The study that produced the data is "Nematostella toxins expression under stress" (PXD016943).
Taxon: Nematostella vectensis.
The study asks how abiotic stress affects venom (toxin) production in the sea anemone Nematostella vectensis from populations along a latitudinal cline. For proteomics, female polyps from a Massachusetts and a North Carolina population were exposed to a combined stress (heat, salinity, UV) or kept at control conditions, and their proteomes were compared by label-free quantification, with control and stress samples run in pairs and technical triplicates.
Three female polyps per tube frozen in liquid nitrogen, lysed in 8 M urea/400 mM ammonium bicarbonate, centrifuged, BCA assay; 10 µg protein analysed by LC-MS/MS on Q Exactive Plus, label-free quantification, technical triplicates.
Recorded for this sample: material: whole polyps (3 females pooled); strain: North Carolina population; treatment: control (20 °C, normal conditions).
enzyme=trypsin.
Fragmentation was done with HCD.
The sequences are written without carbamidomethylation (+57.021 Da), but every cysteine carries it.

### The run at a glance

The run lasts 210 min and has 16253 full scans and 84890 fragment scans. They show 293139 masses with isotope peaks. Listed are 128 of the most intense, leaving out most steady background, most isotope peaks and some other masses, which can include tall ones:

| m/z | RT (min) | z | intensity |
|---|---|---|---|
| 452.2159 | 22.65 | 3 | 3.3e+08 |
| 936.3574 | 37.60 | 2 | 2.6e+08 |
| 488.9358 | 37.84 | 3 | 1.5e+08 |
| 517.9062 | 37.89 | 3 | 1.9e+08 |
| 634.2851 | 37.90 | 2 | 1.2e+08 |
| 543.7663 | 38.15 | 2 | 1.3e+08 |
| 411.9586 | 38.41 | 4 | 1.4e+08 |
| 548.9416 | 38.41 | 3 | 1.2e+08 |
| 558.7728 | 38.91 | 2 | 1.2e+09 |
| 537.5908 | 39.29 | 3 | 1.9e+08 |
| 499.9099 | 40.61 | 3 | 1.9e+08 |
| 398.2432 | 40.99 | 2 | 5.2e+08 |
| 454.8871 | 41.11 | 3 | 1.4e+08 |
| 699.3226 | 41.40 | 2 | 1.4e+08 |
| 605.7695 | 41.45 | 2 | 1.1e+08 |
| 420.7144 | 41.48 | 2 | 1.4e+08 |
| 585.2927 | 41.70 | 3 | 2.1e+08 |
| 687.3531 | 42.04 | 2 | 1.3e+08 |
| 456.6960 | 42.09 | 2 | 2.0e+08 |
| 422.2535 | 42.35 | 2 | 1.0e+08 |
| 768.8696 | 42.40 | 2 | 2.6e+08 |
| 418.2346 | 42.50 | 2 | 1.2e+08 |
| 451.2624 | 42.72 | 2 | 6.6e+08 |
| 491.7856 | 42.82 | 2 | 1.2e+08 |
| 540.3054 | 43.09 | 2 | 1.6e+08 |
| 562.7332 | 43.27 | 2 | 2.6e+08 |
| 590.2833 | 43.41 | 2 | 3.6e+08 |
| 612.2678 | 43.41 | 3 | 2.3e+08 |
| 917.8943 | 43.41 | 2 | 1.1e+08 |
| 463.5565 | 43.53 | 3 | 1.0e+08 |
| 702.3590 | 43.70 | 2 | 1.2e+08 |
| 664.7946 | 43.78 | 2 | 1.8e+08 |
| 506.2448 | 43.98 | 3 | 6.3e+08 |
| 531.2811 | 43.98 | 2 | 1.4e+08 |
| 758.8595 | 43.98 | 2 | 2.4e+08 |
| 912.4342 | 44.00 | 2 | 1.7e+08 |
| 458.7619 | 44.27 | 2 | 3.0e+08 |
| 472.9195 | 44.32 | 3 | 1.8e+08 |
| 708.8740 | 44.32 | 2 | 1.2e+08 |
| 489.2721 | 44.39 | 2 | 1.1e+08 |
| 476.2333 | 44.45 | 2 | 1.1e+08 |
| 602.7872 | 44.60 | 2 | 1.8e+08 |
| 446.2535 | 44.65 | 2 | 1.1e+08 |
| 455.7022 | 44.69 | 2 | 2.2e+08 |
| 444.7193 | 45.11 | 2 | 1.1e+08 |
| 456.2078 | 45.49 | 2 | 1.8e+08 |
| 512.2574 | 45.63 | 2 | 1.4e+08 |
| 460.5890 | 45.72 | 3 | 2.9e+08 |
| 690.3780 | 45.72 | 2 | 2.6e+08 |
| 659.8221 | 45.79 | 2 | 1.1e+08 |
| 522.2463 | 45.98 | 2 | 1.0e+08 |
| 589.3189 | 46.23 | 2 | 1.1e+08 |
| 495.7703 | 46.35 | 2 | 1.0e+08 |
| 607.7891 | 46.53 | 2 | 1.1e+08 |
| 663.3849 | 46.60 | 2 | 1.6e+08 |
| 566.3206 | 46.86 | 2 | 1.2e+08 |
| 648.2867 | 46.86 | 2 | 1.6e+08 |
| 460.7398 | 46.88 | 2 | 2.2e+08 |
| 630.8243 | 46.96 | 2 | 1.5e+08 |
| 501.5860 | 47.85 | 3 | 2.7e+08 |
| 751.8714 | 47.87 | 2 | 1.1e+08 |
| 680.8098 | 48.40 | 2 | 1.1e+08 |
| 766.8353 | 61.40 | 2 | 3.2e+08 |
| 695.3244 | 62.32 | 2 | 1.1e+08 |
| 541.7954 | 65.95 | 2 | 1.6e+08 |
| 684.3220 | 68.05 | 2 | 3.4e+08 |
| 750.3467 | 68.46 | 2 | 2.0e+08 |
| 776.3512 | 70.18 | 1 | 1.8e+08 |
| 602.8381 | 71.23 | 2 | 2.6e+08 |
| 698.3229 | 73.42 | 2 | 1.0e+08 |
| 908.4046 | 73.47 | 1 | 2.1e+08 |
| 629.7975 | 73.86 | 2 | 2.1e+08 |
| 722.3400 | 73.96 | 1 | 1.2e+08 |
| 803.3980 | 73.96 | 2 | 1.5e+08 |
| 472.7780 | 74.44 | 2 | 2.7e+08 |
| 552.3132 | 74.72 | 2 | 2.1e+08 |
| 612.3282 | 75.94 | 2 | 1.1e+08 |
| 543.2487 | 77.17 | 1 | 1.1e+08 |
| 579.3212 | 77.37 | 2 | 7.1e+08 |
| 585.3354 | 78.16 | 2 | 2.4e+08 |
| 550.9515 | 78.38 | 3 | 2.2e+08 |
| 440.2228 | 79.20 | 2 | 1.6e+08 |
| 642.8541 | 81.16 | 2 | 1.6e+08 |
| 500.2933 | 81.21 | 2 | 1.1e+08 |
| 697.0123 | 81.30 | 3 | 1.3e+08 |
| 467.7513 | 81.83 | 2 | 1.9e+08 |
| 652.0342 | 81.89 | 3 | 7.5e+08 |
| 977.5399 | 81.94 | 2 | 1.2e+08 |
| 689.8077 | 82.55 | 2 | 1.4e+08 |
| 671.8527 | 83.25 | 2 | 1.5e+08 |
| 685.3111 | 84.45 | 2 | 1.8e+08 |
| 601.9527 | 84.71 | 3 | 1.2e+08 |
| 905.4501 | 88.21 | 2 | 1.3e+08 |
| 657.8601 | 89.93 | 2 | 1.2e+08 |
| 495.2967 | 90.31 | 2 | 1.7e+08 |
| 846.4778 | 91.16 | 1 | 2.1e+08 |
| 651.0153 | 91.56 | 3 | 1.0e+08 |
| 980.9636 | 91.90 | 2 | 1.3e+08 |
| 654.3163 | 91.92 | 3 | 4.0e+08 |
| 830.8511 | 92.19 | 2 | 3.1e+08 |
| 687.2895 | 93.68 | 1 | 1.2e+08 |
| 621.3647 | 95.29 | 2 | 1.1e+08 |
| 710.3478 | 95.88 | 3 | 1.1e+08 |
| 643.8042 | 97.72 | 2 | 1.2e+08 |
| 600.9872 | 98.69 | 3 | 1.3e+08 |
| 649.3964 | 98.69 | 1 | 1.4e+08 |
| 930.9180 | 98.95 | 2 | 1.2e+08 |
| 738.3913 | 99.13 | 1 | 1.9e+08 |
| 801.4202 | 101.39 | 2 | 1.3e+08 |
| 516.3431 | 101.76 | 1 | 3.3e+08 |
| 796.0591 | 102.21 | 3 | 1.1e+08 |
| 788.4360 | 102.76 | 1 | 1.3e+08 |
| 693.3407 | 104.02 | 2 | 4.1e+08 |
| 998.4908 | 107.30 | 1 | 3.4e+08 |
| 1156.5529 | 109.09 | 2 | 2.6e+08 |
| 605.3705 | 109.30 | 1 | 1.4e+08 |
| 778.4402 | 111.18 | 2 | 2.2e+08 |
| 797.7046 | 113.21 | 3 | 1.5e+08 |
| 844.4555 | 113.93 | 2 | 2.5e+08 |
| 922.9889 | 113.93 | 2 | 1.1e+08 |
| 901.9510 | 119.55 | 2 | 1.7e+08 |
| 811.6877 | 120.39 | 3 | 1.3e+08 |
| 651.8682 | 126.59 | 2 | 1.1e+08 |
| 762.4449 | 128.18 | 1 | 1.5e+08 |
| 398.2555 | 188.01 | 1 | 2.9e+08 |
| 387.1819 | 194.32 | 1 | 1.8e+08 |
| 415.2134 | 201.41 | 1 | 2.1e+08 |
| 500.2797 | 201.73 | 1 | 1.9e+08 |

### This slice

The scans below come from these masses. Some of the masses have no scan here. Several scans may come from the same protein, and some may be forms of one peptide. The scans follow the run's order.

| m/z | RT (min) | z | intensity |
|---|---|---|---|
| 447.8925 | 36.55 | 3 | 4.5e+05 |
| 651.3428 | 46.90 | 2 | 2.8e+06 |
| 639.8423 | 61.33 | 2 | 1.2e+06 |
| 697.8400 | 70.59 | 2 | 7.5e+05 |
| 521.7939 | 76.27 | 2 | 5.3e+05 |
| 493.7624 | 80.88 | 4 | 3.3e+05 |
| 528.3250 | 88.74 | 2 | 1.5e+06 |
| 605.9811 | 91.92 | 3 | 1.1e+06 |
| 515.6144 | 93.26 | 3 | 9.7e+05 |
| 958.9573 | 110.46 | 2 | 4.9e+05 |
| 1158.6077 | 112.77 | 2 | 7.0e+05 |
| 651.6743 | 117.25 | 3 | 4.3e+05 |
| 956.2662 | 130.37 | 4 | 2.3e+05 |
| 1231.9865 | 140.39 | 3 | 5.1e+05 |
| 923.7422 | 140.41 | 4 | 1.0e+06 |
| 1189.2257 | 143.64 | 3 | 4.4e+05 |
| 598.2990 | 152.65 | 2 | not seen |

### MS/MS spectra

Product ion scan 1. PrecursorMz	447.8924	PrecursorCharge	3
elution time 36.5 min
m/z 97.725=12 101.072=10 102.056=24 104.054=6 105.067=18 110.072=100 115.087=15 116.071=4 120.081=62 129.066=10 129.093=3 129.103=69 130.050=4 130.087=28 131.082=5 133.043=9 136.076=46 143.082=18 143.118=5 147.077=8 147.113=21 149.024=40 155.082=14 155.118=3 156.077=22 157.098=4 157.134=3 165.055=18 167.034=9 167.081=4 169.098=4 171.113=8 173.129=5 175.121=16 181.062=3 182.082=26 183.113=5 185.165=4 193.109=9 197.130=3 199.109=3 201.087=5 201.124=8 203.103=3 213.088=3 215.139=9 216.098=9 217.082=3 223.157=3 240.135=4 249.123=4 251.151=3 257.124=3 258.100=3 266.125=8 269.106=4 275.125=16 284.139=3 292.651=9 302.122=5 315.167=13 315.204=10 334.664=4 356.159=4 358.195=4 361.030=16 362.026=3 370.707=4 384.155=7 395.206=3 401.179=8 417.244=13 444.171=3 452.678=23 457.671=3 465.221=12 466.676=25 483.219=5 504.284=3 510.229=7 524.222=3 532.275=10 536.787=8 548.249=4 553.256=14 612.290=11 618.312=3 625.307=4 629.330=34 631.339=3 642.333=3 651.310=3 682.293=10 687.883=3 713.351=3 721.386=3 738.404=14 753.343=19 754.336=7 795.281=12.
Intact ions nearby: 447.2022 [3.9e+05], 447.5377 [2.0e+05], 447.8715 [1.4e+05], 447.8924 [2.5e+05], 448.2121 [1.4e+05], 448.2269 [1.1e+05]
Assignment: AGHAQFTPDGNVK
Estimated confidence: almost certain
Annotation: y1 (147.113) | y4 (417.244) | y5 (532.275) | y6 (629.330) | y6++ (315.167) | b2 (129.066) | b3 (266.125) | b5 (465.221) | b6 (612.290) | y1-H2O (129.103) | y1-NH3 (130.087) | y7-NH3 (713.351) | a2 (101.072) | int(PDGN) (384.155) | int(PDGNV) (483.219) | immonium H (110.072) | immonium F (120.081)

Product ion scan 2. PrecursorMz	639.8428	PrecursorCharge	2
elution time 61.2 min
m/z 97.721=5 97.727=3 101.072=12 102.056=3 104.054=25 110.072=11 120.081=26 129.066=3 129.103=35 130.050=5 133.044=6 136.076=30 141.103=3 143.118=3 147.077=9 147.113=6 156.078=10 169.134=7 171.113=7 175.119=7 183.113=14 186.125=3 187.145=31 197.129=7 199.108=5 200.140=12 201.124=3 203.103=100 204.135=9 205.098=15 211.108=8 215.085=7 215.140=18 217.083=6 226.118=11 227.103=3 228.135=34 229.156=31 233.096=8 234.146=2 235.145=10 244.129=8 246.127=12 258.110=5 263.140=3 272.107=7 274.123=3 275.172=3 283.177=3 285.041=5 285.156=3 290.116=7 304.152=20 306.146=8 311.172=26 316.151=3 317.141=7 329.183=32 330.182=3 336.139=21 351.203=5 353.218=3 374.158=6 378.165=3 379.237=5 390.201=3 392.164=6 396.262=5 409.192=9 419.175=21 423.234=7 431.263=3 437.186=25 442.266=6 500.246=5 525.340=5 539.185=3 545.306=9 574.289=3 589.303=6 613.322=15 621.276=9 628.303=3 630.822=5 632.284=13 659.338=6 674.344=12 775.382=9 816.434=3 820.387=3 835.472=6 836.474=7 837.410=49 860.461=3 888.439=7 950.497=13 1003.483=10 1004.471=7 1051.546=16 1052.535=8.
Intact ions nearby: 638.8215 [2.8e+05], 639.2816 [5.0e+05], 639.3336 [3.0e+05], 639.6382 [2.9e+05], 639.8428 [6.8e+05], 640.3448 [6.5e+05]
Assignment: LNTIYENNLGK
Estimated confidence: almost certain
Annotation: y1 (147.113) | y2 (204.135) | y4 (431.263) | y5 (545.306) | y6 (674.344) | y7 (837.410) | y8 (950.497) | y9 (1051.546) | b2 (228.135) | b3 (329.183) | b4 (442.266) | y1-H2O (129.103) | y2-H2O (186.125) | y7-NH3 (820.387) | y10-H2O++ (574.289) | b2-NH3 (211.108) | b3-H2O (311.172) | a2 (200.140) | int(NLG) (285.156) | immonium E (102.056) | immonium Y (136.076)

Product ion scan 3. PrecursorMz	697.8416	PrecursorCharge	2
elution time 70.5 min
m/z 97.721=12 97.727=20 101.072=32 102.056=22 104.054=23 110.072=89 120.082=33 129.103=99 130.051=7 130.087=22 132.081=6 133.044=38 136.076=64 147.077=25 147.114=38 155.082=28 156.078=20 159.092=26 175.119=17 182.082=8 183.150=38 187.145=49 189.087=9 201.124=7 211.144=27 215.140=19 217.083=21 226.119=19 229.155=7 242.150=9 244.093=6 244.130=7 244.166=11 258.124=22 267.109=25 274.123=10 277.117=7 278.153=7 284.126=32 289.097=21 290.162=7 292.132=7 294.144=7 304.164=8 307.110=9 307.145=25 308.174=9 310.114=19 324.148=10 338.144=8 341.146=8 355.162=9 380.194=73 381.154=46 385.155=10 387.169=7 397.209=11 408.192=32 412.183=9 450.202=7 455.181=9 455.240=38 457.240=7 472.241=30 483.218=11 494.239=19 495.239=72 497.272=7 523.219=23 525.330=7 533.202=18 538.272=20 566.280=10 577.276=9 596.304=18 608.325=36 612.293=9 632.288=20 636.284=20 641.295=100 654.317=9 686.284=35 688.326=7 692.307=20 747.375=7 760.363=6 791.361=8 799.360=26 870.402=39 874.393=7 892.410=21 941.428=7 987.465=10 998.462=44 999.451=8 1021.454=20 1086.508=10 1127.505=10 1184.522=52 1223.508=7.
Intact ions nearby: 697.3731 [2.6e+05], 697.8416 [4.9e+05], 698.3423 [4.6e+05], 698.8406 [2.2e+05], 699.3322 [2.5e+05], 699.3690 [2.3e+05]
Assignment: LPGEGAALYDTCK
Estimated confidence: almost certain
Annotation: y1 (147.114) | y2 (307.145) | y3 (408.192) | y4 (523.219) | y5 (686.284) | y6 (799.360) | y7 (870.402) | y8 (941.428) | y9 (998.462) | y10 (1127.505) | y11 (1184.522) | y12++ (641.295) | b2 (211.144) | b4 (397.209) | b7 (596.304) | y1-H2O (129.103) | y1-NH3 (130.087) | y12-H2O++ (632.288) | a2 (183.150) | int(GEG) (244.093) | int(PGE) (284.126) | int(PGEG) (341.146) | int(PGEGA) (412.183) | int(PGEGAA) (483.218) | immonium E (102.056) | immonium C(cam) (133.044) | immonium Y (136.076)

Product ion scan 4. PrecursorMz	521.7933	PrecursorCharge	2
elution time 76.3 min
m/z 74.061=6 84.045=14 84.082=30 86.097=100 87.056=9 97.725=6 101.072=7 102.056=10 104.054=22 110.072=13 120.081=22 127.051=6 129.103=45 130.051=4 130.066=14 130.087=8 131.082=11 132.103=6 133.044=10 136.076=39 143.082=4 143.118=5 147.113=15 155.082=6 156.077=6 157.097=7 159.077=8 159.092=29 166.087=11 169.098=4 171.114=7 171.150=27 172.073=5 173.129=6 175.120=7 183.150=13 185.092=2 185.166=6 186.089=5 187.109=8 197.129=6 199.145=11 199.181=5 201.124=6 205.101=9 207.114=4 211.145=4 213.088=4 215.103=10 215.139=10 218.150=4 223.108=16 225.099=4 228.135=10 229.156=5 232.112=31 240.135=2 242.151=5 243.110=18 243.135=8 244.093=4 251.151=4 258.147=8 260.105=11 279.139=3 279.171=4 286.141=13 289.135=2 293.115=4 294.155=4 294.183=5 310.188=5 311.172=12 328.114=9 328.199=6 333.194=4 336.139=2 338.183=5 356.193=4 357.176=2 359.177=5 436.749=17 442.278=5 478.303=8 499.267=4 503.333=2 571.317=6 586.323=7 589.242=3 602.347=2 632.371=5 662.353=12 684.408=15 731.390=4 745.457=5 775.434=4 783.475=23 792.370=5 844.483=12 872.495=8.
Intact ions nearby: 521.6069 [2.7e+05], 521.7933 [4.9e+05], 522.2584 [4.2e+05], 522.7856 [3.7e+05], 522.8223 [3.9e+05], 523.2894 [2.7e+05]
Assignment: CVVIEIGPR
Estimated confidence: highly likely
Annotation: y1 (175.120) | y4 (442.278) | y5 (571.317) | y6 (684.408) | y7 (783.475) | b2 (260.105) | b3 (359.177) | a1 (133.044) | a2 (232.112) | immonium E-H2O (84.045) | immonium L/I (86.097) | immonium E (102.056)

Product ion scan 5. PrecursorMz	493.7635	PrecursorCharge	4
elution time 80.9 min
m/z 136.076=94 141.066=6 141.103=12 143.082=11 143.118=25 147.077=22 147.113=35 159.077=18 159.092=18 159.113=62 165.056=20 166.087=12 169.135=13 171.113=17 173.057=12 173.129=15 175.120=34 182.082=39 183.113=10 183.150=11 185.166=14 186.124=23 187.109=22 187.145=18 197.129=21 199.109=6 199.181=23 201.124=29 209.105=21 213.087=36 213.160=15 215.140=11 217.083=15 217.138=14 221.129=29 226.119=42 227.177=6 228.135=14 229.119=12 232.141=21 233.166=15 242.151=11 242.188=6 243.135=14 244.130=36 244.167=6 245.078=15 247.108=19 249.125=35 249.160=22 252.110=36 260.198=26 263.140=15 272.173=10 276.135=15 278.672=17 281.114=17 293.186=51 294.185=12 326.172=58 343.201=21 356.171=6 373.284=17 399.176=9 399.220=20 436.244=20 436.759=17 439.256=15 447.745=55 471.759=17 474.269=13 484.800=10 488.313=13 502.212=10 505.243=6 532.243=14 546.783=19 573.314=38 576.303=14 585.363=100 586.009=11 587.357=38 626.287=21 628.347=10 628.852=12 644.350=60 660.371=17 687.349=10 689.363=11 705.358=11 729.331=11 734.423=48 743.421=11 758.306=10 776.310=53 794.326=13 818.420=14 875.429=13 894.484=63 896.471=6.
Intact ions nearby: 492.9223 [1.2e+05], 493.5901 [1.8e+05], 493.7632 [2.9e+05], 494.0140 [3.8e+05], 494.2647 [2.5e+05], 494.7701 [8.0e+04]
Assignment: GTSVDGSLTFIPHEDLKR
Estimated confidence: highly likely
Annotation: y1 (175.120) | y5 (660.371) | y6++ (399.220) | y7 (894.484) | y7++ (447.745) | y10++ (628.347) | b2 (159.077) | b2-H2O (141.066) | y10++ 13C (628.852)

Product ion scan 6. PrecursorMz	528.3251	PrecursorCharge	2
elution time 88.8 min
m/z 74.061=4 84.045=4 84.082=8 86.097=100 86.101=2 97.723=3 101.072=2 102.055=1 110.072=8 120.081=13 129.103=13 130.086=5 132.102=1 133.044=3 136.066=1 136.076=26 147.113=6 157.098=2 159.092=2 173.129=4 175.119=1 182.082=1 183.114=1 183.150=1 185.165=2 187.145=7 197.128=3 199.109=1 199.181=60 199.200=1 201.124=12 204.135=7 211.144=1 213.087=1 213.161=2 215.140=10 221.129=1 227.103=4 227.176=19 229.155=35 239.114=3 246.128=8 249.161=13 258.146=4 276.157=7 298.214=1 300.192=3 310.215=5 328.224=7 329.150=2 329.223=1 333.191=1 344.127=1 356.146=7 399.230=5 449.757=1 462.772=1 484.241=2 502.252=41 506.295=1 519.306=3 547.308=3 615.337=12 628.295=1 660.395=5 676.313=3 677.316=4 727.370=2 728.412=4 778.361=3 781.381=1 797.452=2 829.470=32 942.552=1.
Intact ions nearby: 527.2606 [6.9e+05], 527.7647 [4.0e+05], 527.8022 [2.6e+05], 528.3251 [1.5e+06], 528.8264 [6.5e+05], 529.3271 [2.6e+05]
Assignment: LITLLPEEK
Estimated confidence: almost certain
Annotation: y1 (147.113) | y2 (276.157) | y4 (502.252) | y5 (615.337) | y7 (829.470) | y8 (942.552) | b2 (227.176) | b3 (328.224) | y1-H2O (129.103) | y1-NH3 (130.086) | y2-H2O (258.146) | y4-H2O (484.241) | y8-H2O++ (462.772) | b3-H2O (310.215) | a2 (199.181) | int(LP-CO) (183.150) | int(IT-CO) (187.145) | int(IT-H2O) (197.128) | int(PE-CO) (199.109) | int(LP) (211.144) | int(IT) (215.140) | int(PE) (227.103) | int(PEE) (356.146) | immonium T (74.061) | immonium E-H2O (84.045) | immonium K-NH3 (84.082) | immonium L/I (86.097) | immonium E (102.055)

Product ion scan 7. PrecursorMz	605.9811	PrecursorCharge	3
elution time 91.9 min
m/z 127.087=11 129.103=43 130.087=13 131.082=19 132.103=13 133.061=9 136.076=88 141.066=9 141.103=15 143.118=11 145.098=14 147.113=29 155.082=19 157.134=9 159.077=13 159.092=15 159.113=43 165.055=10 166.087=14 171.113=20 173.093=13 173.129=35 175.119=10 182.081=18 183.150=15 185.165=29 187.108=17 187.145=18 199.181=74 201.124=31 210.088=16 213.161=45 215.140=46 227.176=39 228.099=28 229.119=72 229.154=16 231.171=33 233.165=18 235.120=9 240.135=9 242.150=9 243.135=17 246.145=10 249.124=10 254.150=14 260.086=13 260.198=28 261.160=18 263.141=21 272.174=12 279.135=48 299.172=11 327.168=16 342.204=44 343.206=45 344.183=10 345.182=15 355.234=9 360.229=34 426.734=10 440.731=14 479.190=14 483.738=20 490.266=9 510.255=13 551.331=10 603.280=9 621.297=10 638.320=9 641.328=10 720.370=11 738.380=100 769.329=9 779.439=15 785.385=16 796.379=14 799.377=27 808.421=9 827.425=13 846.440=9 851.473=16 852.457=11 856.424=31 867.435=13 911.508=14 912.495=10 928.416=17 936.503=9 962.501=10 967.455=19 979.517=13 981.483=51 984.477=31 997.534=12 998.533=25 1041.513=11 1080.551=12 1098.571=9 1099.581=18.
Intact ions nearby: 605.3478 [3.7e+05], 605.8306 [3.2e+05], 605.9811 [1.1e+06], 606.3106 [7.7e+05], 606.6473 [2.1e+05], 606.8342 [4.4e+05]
Assignment: GTSVDGSLTFIPHEDLK
Estimated confidence: almost certain
Annotation: y1 (147.113) | y2 (260.198) | y5 (641.328) | y6 (738.380) | y8 (998.533) | y9 (1099.581) | b2 (159.077) | b4 (345.182) | y1-H2O (129.103) | y1-NH3 (130.087) | y6-H2O (720.370) | b2-H2O (141.066) | b3-H2O (228.099) | b4-H2O (327.168) | a2 (131.082)

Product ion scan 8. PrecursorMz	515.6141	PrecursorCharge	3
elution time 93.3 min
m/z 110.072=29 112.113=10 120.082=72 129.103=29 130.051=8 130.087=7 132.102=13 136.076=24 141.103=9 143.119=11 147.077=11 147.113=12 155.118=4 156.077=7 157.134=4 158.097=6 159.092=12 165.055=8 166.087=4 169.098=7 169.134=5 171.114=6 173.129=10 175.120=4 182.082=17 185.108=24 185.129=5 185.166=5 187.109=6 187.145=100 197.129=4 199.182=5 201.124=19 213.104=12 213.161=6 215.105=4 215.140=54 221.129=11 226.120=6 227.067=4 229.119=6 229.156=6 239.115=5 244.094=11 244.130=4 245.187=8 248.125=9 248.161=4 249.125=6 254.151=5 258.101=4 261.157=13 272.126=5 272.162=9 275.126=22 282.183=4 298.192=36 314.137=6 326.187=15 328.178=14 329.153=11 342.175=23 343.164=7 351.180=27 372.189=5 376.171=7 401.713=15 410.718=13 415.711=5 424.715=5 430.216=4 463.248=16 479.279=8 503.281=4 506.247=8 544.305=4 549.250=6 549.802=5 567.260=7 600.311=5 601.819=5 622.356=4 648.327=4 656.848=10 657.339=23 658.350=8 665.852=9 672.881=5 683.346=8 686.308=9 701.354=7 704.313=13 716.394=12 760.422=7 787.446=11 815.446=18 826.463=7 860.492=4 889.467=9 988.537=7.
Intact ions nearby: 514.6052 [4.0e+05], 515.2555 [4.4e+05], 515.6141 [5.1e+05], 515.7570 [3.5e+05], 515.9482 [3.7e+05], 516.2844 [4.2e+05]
Assignment: TLQDVVEKEIENK
Estimated confidence: almost certain
Annotation: y1 (147.113) | y2 (261.157) | y4 (503.281) | y6 (760.422) | y7 (889.467) | y8 (988.537) | y9++ (544.305) | y10++ (601.819) | y11++ (665.852) | b2 (215.140) | y1-H2O (129.103) | y1-NH3 (130.087) | y2-NH3 (244.130) | y3-H2O (372.189) | y11-H2O++ (656.848) | y11-NH3++ (657.339) | b2-H2O (197.129) | a2 (187.145) | int(QDV) (343.164)

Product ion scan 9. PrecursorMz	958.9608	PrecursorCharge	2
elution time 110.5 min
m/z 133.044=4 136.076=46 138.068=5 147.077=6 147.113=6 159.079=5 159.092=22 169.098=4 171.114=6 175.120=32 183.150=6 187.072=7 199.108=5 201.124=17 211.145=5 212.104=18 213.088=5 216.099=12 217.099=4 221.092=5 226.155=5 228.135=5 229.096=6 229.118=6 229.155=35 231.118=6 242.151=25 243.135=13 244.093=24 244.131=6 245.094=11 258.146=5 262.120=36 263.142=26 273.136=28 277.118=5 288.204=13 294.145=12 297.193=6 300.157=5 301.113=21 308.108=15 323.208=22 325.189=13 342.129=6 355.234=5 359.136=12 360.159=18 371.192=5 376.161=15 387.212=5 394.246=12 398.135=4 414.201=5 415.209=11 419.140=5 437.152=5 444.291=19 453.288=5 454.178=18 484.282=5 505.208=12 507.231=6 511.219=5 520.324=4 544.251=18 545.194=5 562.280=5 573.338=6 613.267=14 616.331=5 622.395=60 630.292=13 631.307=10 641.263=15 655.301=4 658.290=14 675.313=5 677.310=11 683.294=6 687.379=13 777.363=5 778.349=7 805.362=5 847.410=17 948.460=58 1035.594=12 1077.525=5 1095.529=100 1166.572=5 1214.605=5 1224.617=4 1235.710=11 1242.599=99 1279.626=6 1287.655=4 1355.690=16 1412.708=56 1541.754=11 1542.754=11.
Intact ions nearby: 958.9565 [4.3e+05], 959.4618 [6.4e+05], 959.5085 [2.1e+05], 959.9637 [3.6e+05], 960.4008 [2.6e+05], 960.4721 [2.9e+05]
Assignment: FNNEGLFFTCNEGVIR
Estimated confidence: almost certain
Annotation: y1 (175.120) | y2 (288.204) | y4 (444.291) | y5 (573.338) | y6 (687.379) | y7 (847.410) | y8 (948.460) | y9 (1095.529) | y10 (1242.599) | y11 (1355.690) | y12 (1412.708) | y13 (1541.754) | b2 (262.120) | b3 (376.161) | b4 (505.208) | b6 (675.313) | y9-H2O (1077.525) | b2-NH3 (245.094) | b3-NH3 (359.136) | b5-NH3 (545.194) | b6-NH3 (658.290) | b7-NH3 (805.362) | int(EG-CO) (159.079) | int(GL) (171.114) | int(EG) (187.072) | int(NE-CO) (216.099) | int(NN) (229.096) | int(NE) (244.093) | int(EGL) (300.157) | int(NEG) (301.113) | int(NEGL) (414.201) | immonium C(cam) (133.044) | int(NE-CO) 13C (217.099) | y13 13C (1542.754)

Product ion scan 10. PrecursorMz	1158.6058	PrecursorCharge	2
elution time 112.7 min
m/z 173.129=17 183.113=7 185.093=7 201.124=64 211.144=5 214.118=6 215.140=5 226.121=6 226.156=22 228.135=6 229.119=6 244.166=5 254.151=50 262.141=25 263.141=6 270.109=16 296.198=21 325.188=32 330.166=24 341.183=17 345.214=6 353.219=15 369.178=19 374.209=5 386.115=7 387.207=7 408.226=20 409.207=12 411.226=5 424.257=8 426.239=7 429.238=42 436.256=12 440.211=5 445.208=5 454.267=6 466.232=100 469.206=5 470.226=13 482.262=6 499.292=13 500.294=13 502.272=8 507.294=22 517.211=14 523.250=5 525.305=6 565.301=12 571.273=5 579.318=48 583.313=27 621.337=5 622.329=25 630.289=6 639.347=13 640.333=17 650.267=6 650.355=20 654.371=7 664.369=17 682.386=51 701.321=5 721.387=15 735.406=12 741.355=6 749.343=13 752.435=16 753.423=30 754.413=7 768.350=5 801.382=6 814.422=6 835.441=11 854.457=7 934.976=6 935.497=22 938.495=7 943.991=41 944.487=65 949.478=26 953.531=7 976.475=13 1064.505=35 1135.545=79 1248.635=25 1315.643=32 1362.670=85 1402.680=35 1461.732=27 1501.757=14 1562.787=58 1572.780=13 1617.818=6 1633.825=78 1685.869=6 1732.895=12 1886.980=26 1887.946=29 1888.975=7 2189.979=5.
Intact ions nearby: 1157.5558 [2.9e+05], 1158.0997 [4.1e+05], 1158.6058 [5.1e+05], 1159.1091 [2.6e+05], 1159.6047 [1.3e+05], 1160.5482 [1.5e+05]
Assignment: none found

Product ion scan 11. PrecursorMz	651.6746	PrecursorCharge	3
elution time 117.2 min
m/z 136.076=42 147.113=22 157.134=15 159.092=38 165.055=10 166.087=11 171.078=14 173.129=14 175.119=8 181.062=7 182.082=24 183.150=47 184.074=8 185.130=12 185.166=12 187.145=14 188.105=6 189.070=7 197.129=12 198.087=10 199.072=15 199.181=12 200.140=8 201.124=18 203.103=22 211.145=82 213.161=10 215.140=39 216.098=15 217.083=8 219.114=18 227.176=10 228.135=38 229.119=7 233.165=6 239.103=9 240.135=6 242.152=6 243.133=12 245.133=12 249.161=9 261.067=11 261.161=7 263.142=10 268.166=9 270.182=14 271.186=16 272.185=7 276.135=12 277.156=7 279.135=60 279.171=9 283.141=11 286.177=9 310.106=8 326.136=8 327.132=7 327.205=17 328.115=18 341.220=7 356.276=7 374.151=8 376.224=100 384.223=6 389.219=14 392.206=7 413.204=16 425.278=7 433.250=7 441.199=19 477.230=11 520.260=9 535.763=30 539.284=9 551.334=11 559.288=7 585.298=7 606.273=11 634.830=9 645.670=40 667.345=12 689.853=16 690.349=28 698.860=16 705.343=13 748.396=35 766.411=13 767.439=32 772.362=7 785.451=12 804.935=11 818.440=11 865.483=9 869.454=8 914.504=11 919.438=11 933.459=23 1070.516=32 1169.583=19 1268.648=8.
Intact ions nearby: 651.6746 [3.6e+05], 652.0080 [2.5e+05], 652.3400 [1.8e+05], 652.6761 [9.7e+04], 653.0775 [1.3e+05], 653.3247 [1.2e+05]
Assignment: QSEIVQVVHDLVENSEK
Estimated confidence: almost certain
Annotation: y1 (147.113) | y4 (477.230) | y5 (606.273) | y6 (705.343) | y7 (818.440) | y8 (933.459) | y9 (1070.516) | y9++ (535.763) | y10 (1169.583) | y10++ (585.298) | y11 (1268.648) | y11++ (634.830) | y12++ (698.860) | y13++ (748.396) | y14++ (804.935) | y15++ (869.454) | b2 (216.098) | y12-H2O++ (689.853) | y12-NH3++ (690.349) | b2-H2O (198.087) | b2-NH3 (199.072) | b3-H2O (327.132) | b3-NH3 (328.115) | b4-NH3 (441.199) | b5-H2O (539.284) | b6-H2O (667.345) | b7-H2O (766.411) | b8-H2O (865.483) | b10-H2O++ (559.288) | a2 (188.105) | prec-H2O+++ (645.670) | int(VQV) (327.205) | int(IVQ) (341.220)

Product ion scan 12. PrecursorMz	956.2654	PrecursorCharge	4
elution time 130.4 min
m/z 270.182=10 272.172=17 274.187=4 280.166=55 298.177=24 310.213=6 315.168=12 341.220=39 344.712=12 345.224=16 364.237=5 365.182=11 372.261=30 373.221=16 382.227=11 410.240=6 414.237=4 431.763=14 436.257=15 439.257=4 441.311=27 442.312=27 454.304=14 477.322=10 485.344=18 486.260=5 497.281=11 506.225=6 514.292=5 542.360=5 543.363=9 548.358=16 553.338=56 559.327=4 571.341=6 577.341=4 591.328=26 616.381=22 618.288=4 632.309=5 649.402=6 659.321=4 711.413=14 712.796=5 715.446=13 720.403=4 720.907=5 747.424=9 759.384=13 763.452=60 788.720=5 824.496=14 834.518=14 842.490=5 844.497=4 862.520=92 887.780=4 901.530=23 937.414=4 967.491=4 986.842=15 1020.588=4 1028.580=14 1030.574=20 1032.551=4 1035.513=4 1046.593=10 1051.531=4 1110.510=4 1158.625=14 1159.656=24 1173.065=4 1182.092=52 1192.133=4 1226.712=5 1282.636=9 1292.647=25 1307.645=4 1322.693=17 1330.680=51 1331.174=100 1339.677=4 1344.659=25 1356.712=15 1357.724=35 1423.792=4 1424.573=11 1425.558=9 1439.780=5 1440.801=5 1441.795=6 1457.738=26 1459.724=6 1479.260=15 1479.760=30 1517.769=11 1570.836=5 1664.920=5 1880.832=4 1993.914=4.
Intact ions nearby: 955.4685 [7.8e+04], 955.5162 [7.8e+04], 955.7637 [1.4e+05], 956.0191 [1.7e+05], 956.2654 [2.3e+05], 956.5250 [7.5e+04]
Assignment: HILIATGGVPSLPSIPGFEHGITSDGFFELEDLPKK isolated at M+3
Estimated confidence: highly likely
Annotation: y3 (372.261) | y4 (485.344) | y7 (842.490) | y11 (1322.693) | y21++ (1182.092) | y24++ (1330.680) | y27++ (1479.260) | b3 (364.237) | b4 (477.322) | b5 (548.358) | b6 (649.402) | b8 (763.452) | b8++ (382.227) | b9 (862.520) | b9++ (431.763) | b11 (1046.593) | y6-H2O (711.413) | y7-H2O (824.496) | y21-H2O++ (1173.065) | b7-H2O++ (344.712) | b8-H2O++ (373.221) | b9-H2O (844.497) | b11-H2O (1028.580) | b12-H2O++ (571.341) | a9 (834.518) | int(PSL-H2O) (280.166) | int(PSL) (298.177) | int(TGGV) (315.168) | y24++ 13C (1331.174) | y27++ 13C (1479.760)

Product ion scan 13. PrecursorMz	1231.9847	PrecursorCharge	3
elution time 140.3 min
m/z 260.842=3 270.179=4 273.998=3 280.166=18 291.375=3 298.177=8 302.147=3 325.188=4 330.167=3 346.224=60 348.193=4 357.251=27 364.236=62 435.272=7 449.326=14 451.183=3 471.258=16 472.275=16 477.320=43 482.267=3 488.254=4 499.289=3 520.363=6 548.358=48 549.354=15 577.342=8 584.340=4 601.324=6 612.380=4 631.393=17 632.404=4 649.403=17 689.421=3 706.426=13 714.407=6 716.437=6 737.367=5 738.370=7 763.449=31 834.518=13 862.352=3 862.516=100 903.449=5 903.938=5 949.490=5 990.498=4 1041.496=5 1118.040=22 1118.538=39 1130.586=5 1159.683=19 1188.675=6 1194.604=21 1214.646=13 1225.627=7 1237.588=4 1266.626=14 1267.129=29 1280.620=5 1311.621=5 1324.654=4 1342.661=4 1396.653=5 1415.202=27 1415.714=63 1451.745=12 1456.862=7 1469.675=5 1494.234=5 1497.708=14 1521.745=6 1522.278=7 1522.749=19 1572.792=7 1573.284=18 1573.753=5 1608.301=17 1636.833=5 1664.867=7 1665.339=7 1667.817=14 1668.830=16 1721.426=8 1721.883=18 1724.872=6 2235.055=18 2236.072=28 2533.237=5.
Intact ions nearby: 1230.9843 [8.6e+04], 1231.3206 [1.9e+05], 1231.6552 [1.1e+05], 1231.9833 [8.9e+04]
Assignment: HILIATGGVPSLPSIPGFEHGITSDGFFELEDLPK isolated at M+3
Estimated confidence: almost certain
Annotation: y3 (357.251) | y4 (472.275) | y5 (601.324) | y6 (714.407) | y10 (1194.604) | y12 (1396.653) | y13 (1497.708) | y15 (1667.817) | y20 (2235.055) | y20++ (1118.040) | y23++ (1266.626) | y26++ (1415.202) | y29++ (1521.745) | b3 (364.236) | b4 (477.320) | b5 (548.358) | b6 (649.403) | b7 (706.426) | b8 (763.449) | b9 (862.516) | b12 (1159.683) | b15 (1456.862) | b3-H2O (346.224) | b6-H2O (631.393) | b28-H2O++ (1415.714) | a4 (449.326) | a5 (520.363) | a9 (834.518) | int(PSL-H2O) (280.166) | int(PSL) (298.177) | y20++ 13C (1118.538) | y23++ 13C (1267.129) | y15 13C (1668.830) | y20 13C (2236.072)

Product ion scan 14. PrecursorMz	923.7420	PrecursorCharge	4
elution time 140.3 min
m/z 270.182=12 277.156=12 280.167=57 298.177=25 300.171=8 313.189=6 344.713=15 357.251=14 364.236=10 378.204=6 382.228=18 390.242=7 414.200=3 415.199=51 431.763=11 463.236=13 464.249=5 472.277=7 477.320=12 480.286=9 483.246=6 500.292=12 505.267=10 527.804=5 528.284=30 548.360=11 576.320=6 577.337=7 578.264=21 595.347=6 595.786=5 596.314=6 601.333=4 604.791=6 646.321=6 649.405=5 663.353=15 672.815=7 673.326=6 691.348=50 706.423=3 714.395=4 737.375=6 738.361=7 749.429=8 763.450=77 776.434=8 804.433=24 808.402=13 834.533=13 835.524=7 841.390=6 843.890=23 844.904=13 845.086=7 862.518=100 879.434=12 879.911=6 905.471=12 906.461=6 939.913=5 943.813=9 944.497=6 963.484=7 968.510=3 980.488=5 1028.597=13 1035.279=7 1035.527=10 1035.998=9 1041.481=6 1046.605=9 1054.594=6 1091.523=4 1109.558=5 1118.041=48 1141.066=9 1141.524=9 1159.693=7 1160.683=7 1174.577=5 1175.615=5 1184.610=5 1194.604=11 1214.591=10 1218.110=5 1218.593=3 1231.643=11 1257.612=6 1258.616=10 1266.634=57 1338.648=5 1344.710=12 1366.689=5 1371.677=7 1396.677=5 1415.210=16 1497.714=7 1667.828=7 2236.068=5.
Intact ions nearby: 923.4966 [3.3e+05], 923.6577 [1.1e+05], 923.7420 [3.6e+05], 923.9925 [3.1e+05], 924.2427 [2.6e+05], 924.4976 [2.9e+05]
Assignment: HILIATGGVPSLPSIPGFEHGITSDGFFELEDLPK isolated at M+1
Estimated confidence: almost certain
Annotation: y3 (357.251) | y4 (472.277) | y6 (714.395) | y10 (1194.604) | y12 (1396.677) | y13 (1497.714) | y15 (1667.828) | y20++ (1118.041) | y21++ (1174.577) | y22++ (1218.110) | y23++ (1266.634) | y25++ (1366.689) | y26++ (1415.210) | y26+++ (943.813) | b3 (364.236) | b4 (477.320) | b5 (548.360) | b6 (649.405) | b7 (706.423) | b8 (763.450) | b8++ (382.228) | b9 (862.518) | b9++ (431.763) | b10++ (480.286) | b11 (1046.605) | b12 (1159.693) | y11-H2O++ (646.321) | y23-H2O++ (1257.612) | b7-H2O++ (344.713) | b11-H2O (1028.597) | int(PSL-H2O) (280.167) | int(PSL) (298.177) | int(PSLPSI) (595.347)

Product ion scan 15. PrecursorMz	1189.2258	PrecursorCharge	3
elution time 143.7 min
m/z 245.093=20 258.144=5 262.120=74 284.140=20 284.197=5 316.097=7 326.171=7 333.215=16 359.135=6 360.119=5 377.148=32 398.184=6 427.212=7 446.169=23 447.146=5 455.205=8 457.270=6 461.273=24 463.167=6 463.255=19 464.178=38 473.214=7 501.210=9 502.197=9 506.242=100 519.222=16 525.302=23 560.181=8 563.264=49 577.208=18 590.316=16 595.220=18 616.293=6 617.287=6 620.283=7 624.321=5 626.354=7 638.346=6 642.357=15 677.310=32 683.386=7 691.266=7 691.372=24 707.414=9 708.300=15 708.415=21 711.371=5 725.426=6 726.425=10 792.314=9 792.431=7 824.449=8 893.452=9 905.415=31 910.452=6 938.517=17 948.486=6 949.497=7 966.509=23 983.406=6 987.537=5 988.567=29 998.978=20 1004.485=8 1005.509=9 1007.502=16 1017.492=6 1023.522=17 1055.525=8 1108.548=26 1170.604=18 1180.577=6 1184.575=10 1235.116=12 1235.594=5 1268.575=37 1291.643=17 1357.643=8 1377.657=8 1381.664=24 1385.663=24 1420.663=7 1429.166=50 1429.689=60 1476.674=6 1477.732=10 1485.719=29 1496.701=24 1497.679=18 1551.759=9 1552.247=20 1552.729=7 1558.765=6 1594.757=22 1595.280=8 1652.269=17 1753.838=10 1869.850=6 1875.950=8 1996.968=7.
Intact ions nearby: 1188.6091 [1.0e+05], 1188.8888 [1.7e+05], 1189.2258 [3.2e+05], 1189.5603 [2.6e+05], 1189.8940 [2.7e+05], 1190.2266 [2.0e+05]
Assignment: NFDSMLSGMLTEEIKDSGIDLCTNTTTEQVSK isolated at M+1
Estimated confidence: almost certain
Annotation: y3 (333.215) | y4 (461.273) | y5 (590.316) | y6 (691.372) | y8 (893.452) | y9 (1007.502) | y10 (1108.548) | y11 (1268.575) | y12 (1381.664) | y13 (1496.701) | y16 (1753.838) | y18 (1996.968) | y18++ (998.978) | y19++ (1055.525) | y21++ (1184.575) | y23++ (1291.643) | y25++ (1385.663) | y26++ (1429.166) | y27++ (1485.719) | y29++ (1594.757) | y30++ (1652.269) | b2 (262.120) | b3 (377.148) | b4 (464.178) | b5 (595.220) | b6 (708.300) | b9 (983.406) | y26-NH3++ (1420.663) | b2-NH3 (245.093) | b3-H2O (359.135) | b3-NH3 (360.119) | b4-H2O (446.169) | b4-NH3 (447.146) | b5-H2O (577.208) | b6-NH3 (691.266) | int(LSG) (258.144)

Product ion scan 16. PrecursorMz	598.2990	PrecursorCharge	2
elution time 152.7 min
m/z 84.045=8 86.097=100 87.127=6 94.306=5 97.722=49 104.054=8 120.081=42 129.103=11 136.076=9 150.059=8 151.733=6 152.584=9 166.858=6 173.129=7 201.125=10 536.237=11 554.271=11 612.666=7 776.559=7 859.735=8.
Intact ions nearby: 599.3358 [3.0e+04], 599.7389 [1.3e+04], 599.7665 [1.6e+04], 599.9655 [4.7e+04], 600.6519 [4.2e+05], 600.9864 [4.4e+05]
Assignment: not identified

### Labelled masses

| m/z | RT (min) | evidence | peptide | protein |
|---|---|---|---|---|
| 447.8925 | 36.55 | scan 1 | AGHAQFTPDGNVK | Glutathione reductase (A7RYC0) |
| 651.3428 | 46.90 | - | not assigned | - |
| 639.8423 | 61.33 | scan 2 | LNTIYENNLGK | Glutathione reductase (A7RYC0) |
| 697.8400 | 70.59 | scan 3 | LPGEGAALYDTCK | Phosphoribosylformylglycinamidine synthase (A7RFF5) |
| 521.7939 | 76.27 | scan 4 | CVVIEIGPR | Phosphoribosylformylglycinamidine synthase (A7RFF5) |
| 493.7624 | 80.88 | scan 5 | GTSVDGSLTFIPHEDLKR | npc2-3 |
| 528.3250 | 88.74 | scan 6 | LITLLPEEK | Glutathione reductase (A7RYC0) |
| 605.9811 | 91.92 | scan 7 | GTSVDGSLTFIPHEDLK | npc2-3 |
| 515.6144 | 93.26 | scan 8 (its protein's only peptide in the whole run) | TLQDVVEKEIENK | Glycolipid transfer protein domain-containing protein (A7S549) (rests on one peptide) |
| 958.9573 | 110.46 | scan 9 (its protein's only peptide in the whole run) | FNNEGLFFTCNEGVIR | Claudin (A7REZ1) (rests on one peptide) |
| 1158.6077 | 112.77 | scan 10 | not assigned | - |
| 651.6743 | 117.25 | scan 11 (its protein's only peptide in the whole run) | QSEIVQVVHDLVENSEK | L-fucose kinase (A7SAS0) (rests on one peptide) |
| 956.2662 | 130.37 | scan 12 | HILIATGGVPSLPSIPGFEHGITSDGFFELEDLPKK isolated at M+3 | Glutathione reductase (A7RYC0) |
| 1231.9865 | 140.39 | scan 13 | HILIATGGVPSLPSIPGFEHGITSDGFFELEDLPK isolated at M+3 | Glutathione reductase (A7RYC0) |
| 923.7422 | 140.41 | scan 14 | HILIATGGVPSLPSIPGFEHGITSDGFFELEDLPK isolated at M+1 | Glutathione reductase (A7RYC0) |
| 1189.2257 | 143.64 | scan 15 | NFDSMLSGMLTEEIKDSGIDLCTNTTTEQVSK isolated at M+1 | Glutathione reductase (A7RYC0) |
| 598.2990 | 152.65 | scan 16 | not assigned | - |

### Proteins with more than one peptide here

- Scans 1, 2, 6, 12, 13, 14 and 15: 6 peptides of Glutathione reductase (NEMVEDRAFT_v1g164144, A7RYC0). These scans cover residues 96-106, 113-125, 135-170, 206-237 and 400-408 of its 457 residues.
- Scans 3 and 4: 2 peptides of Phosphoribosylformylglycinamidine synthase (NEMVEDRAFT_v1g79992, A7RFF5). These scans cover residues 95-103 and 794-806 of its 1358 residues.
- Scans 5 and 7: 2 peptides of Niemann-Pick type C2 sterol transporter 3 (npc2-3, A7RYC7). These scans cover residues 40-57 of its 137 residues.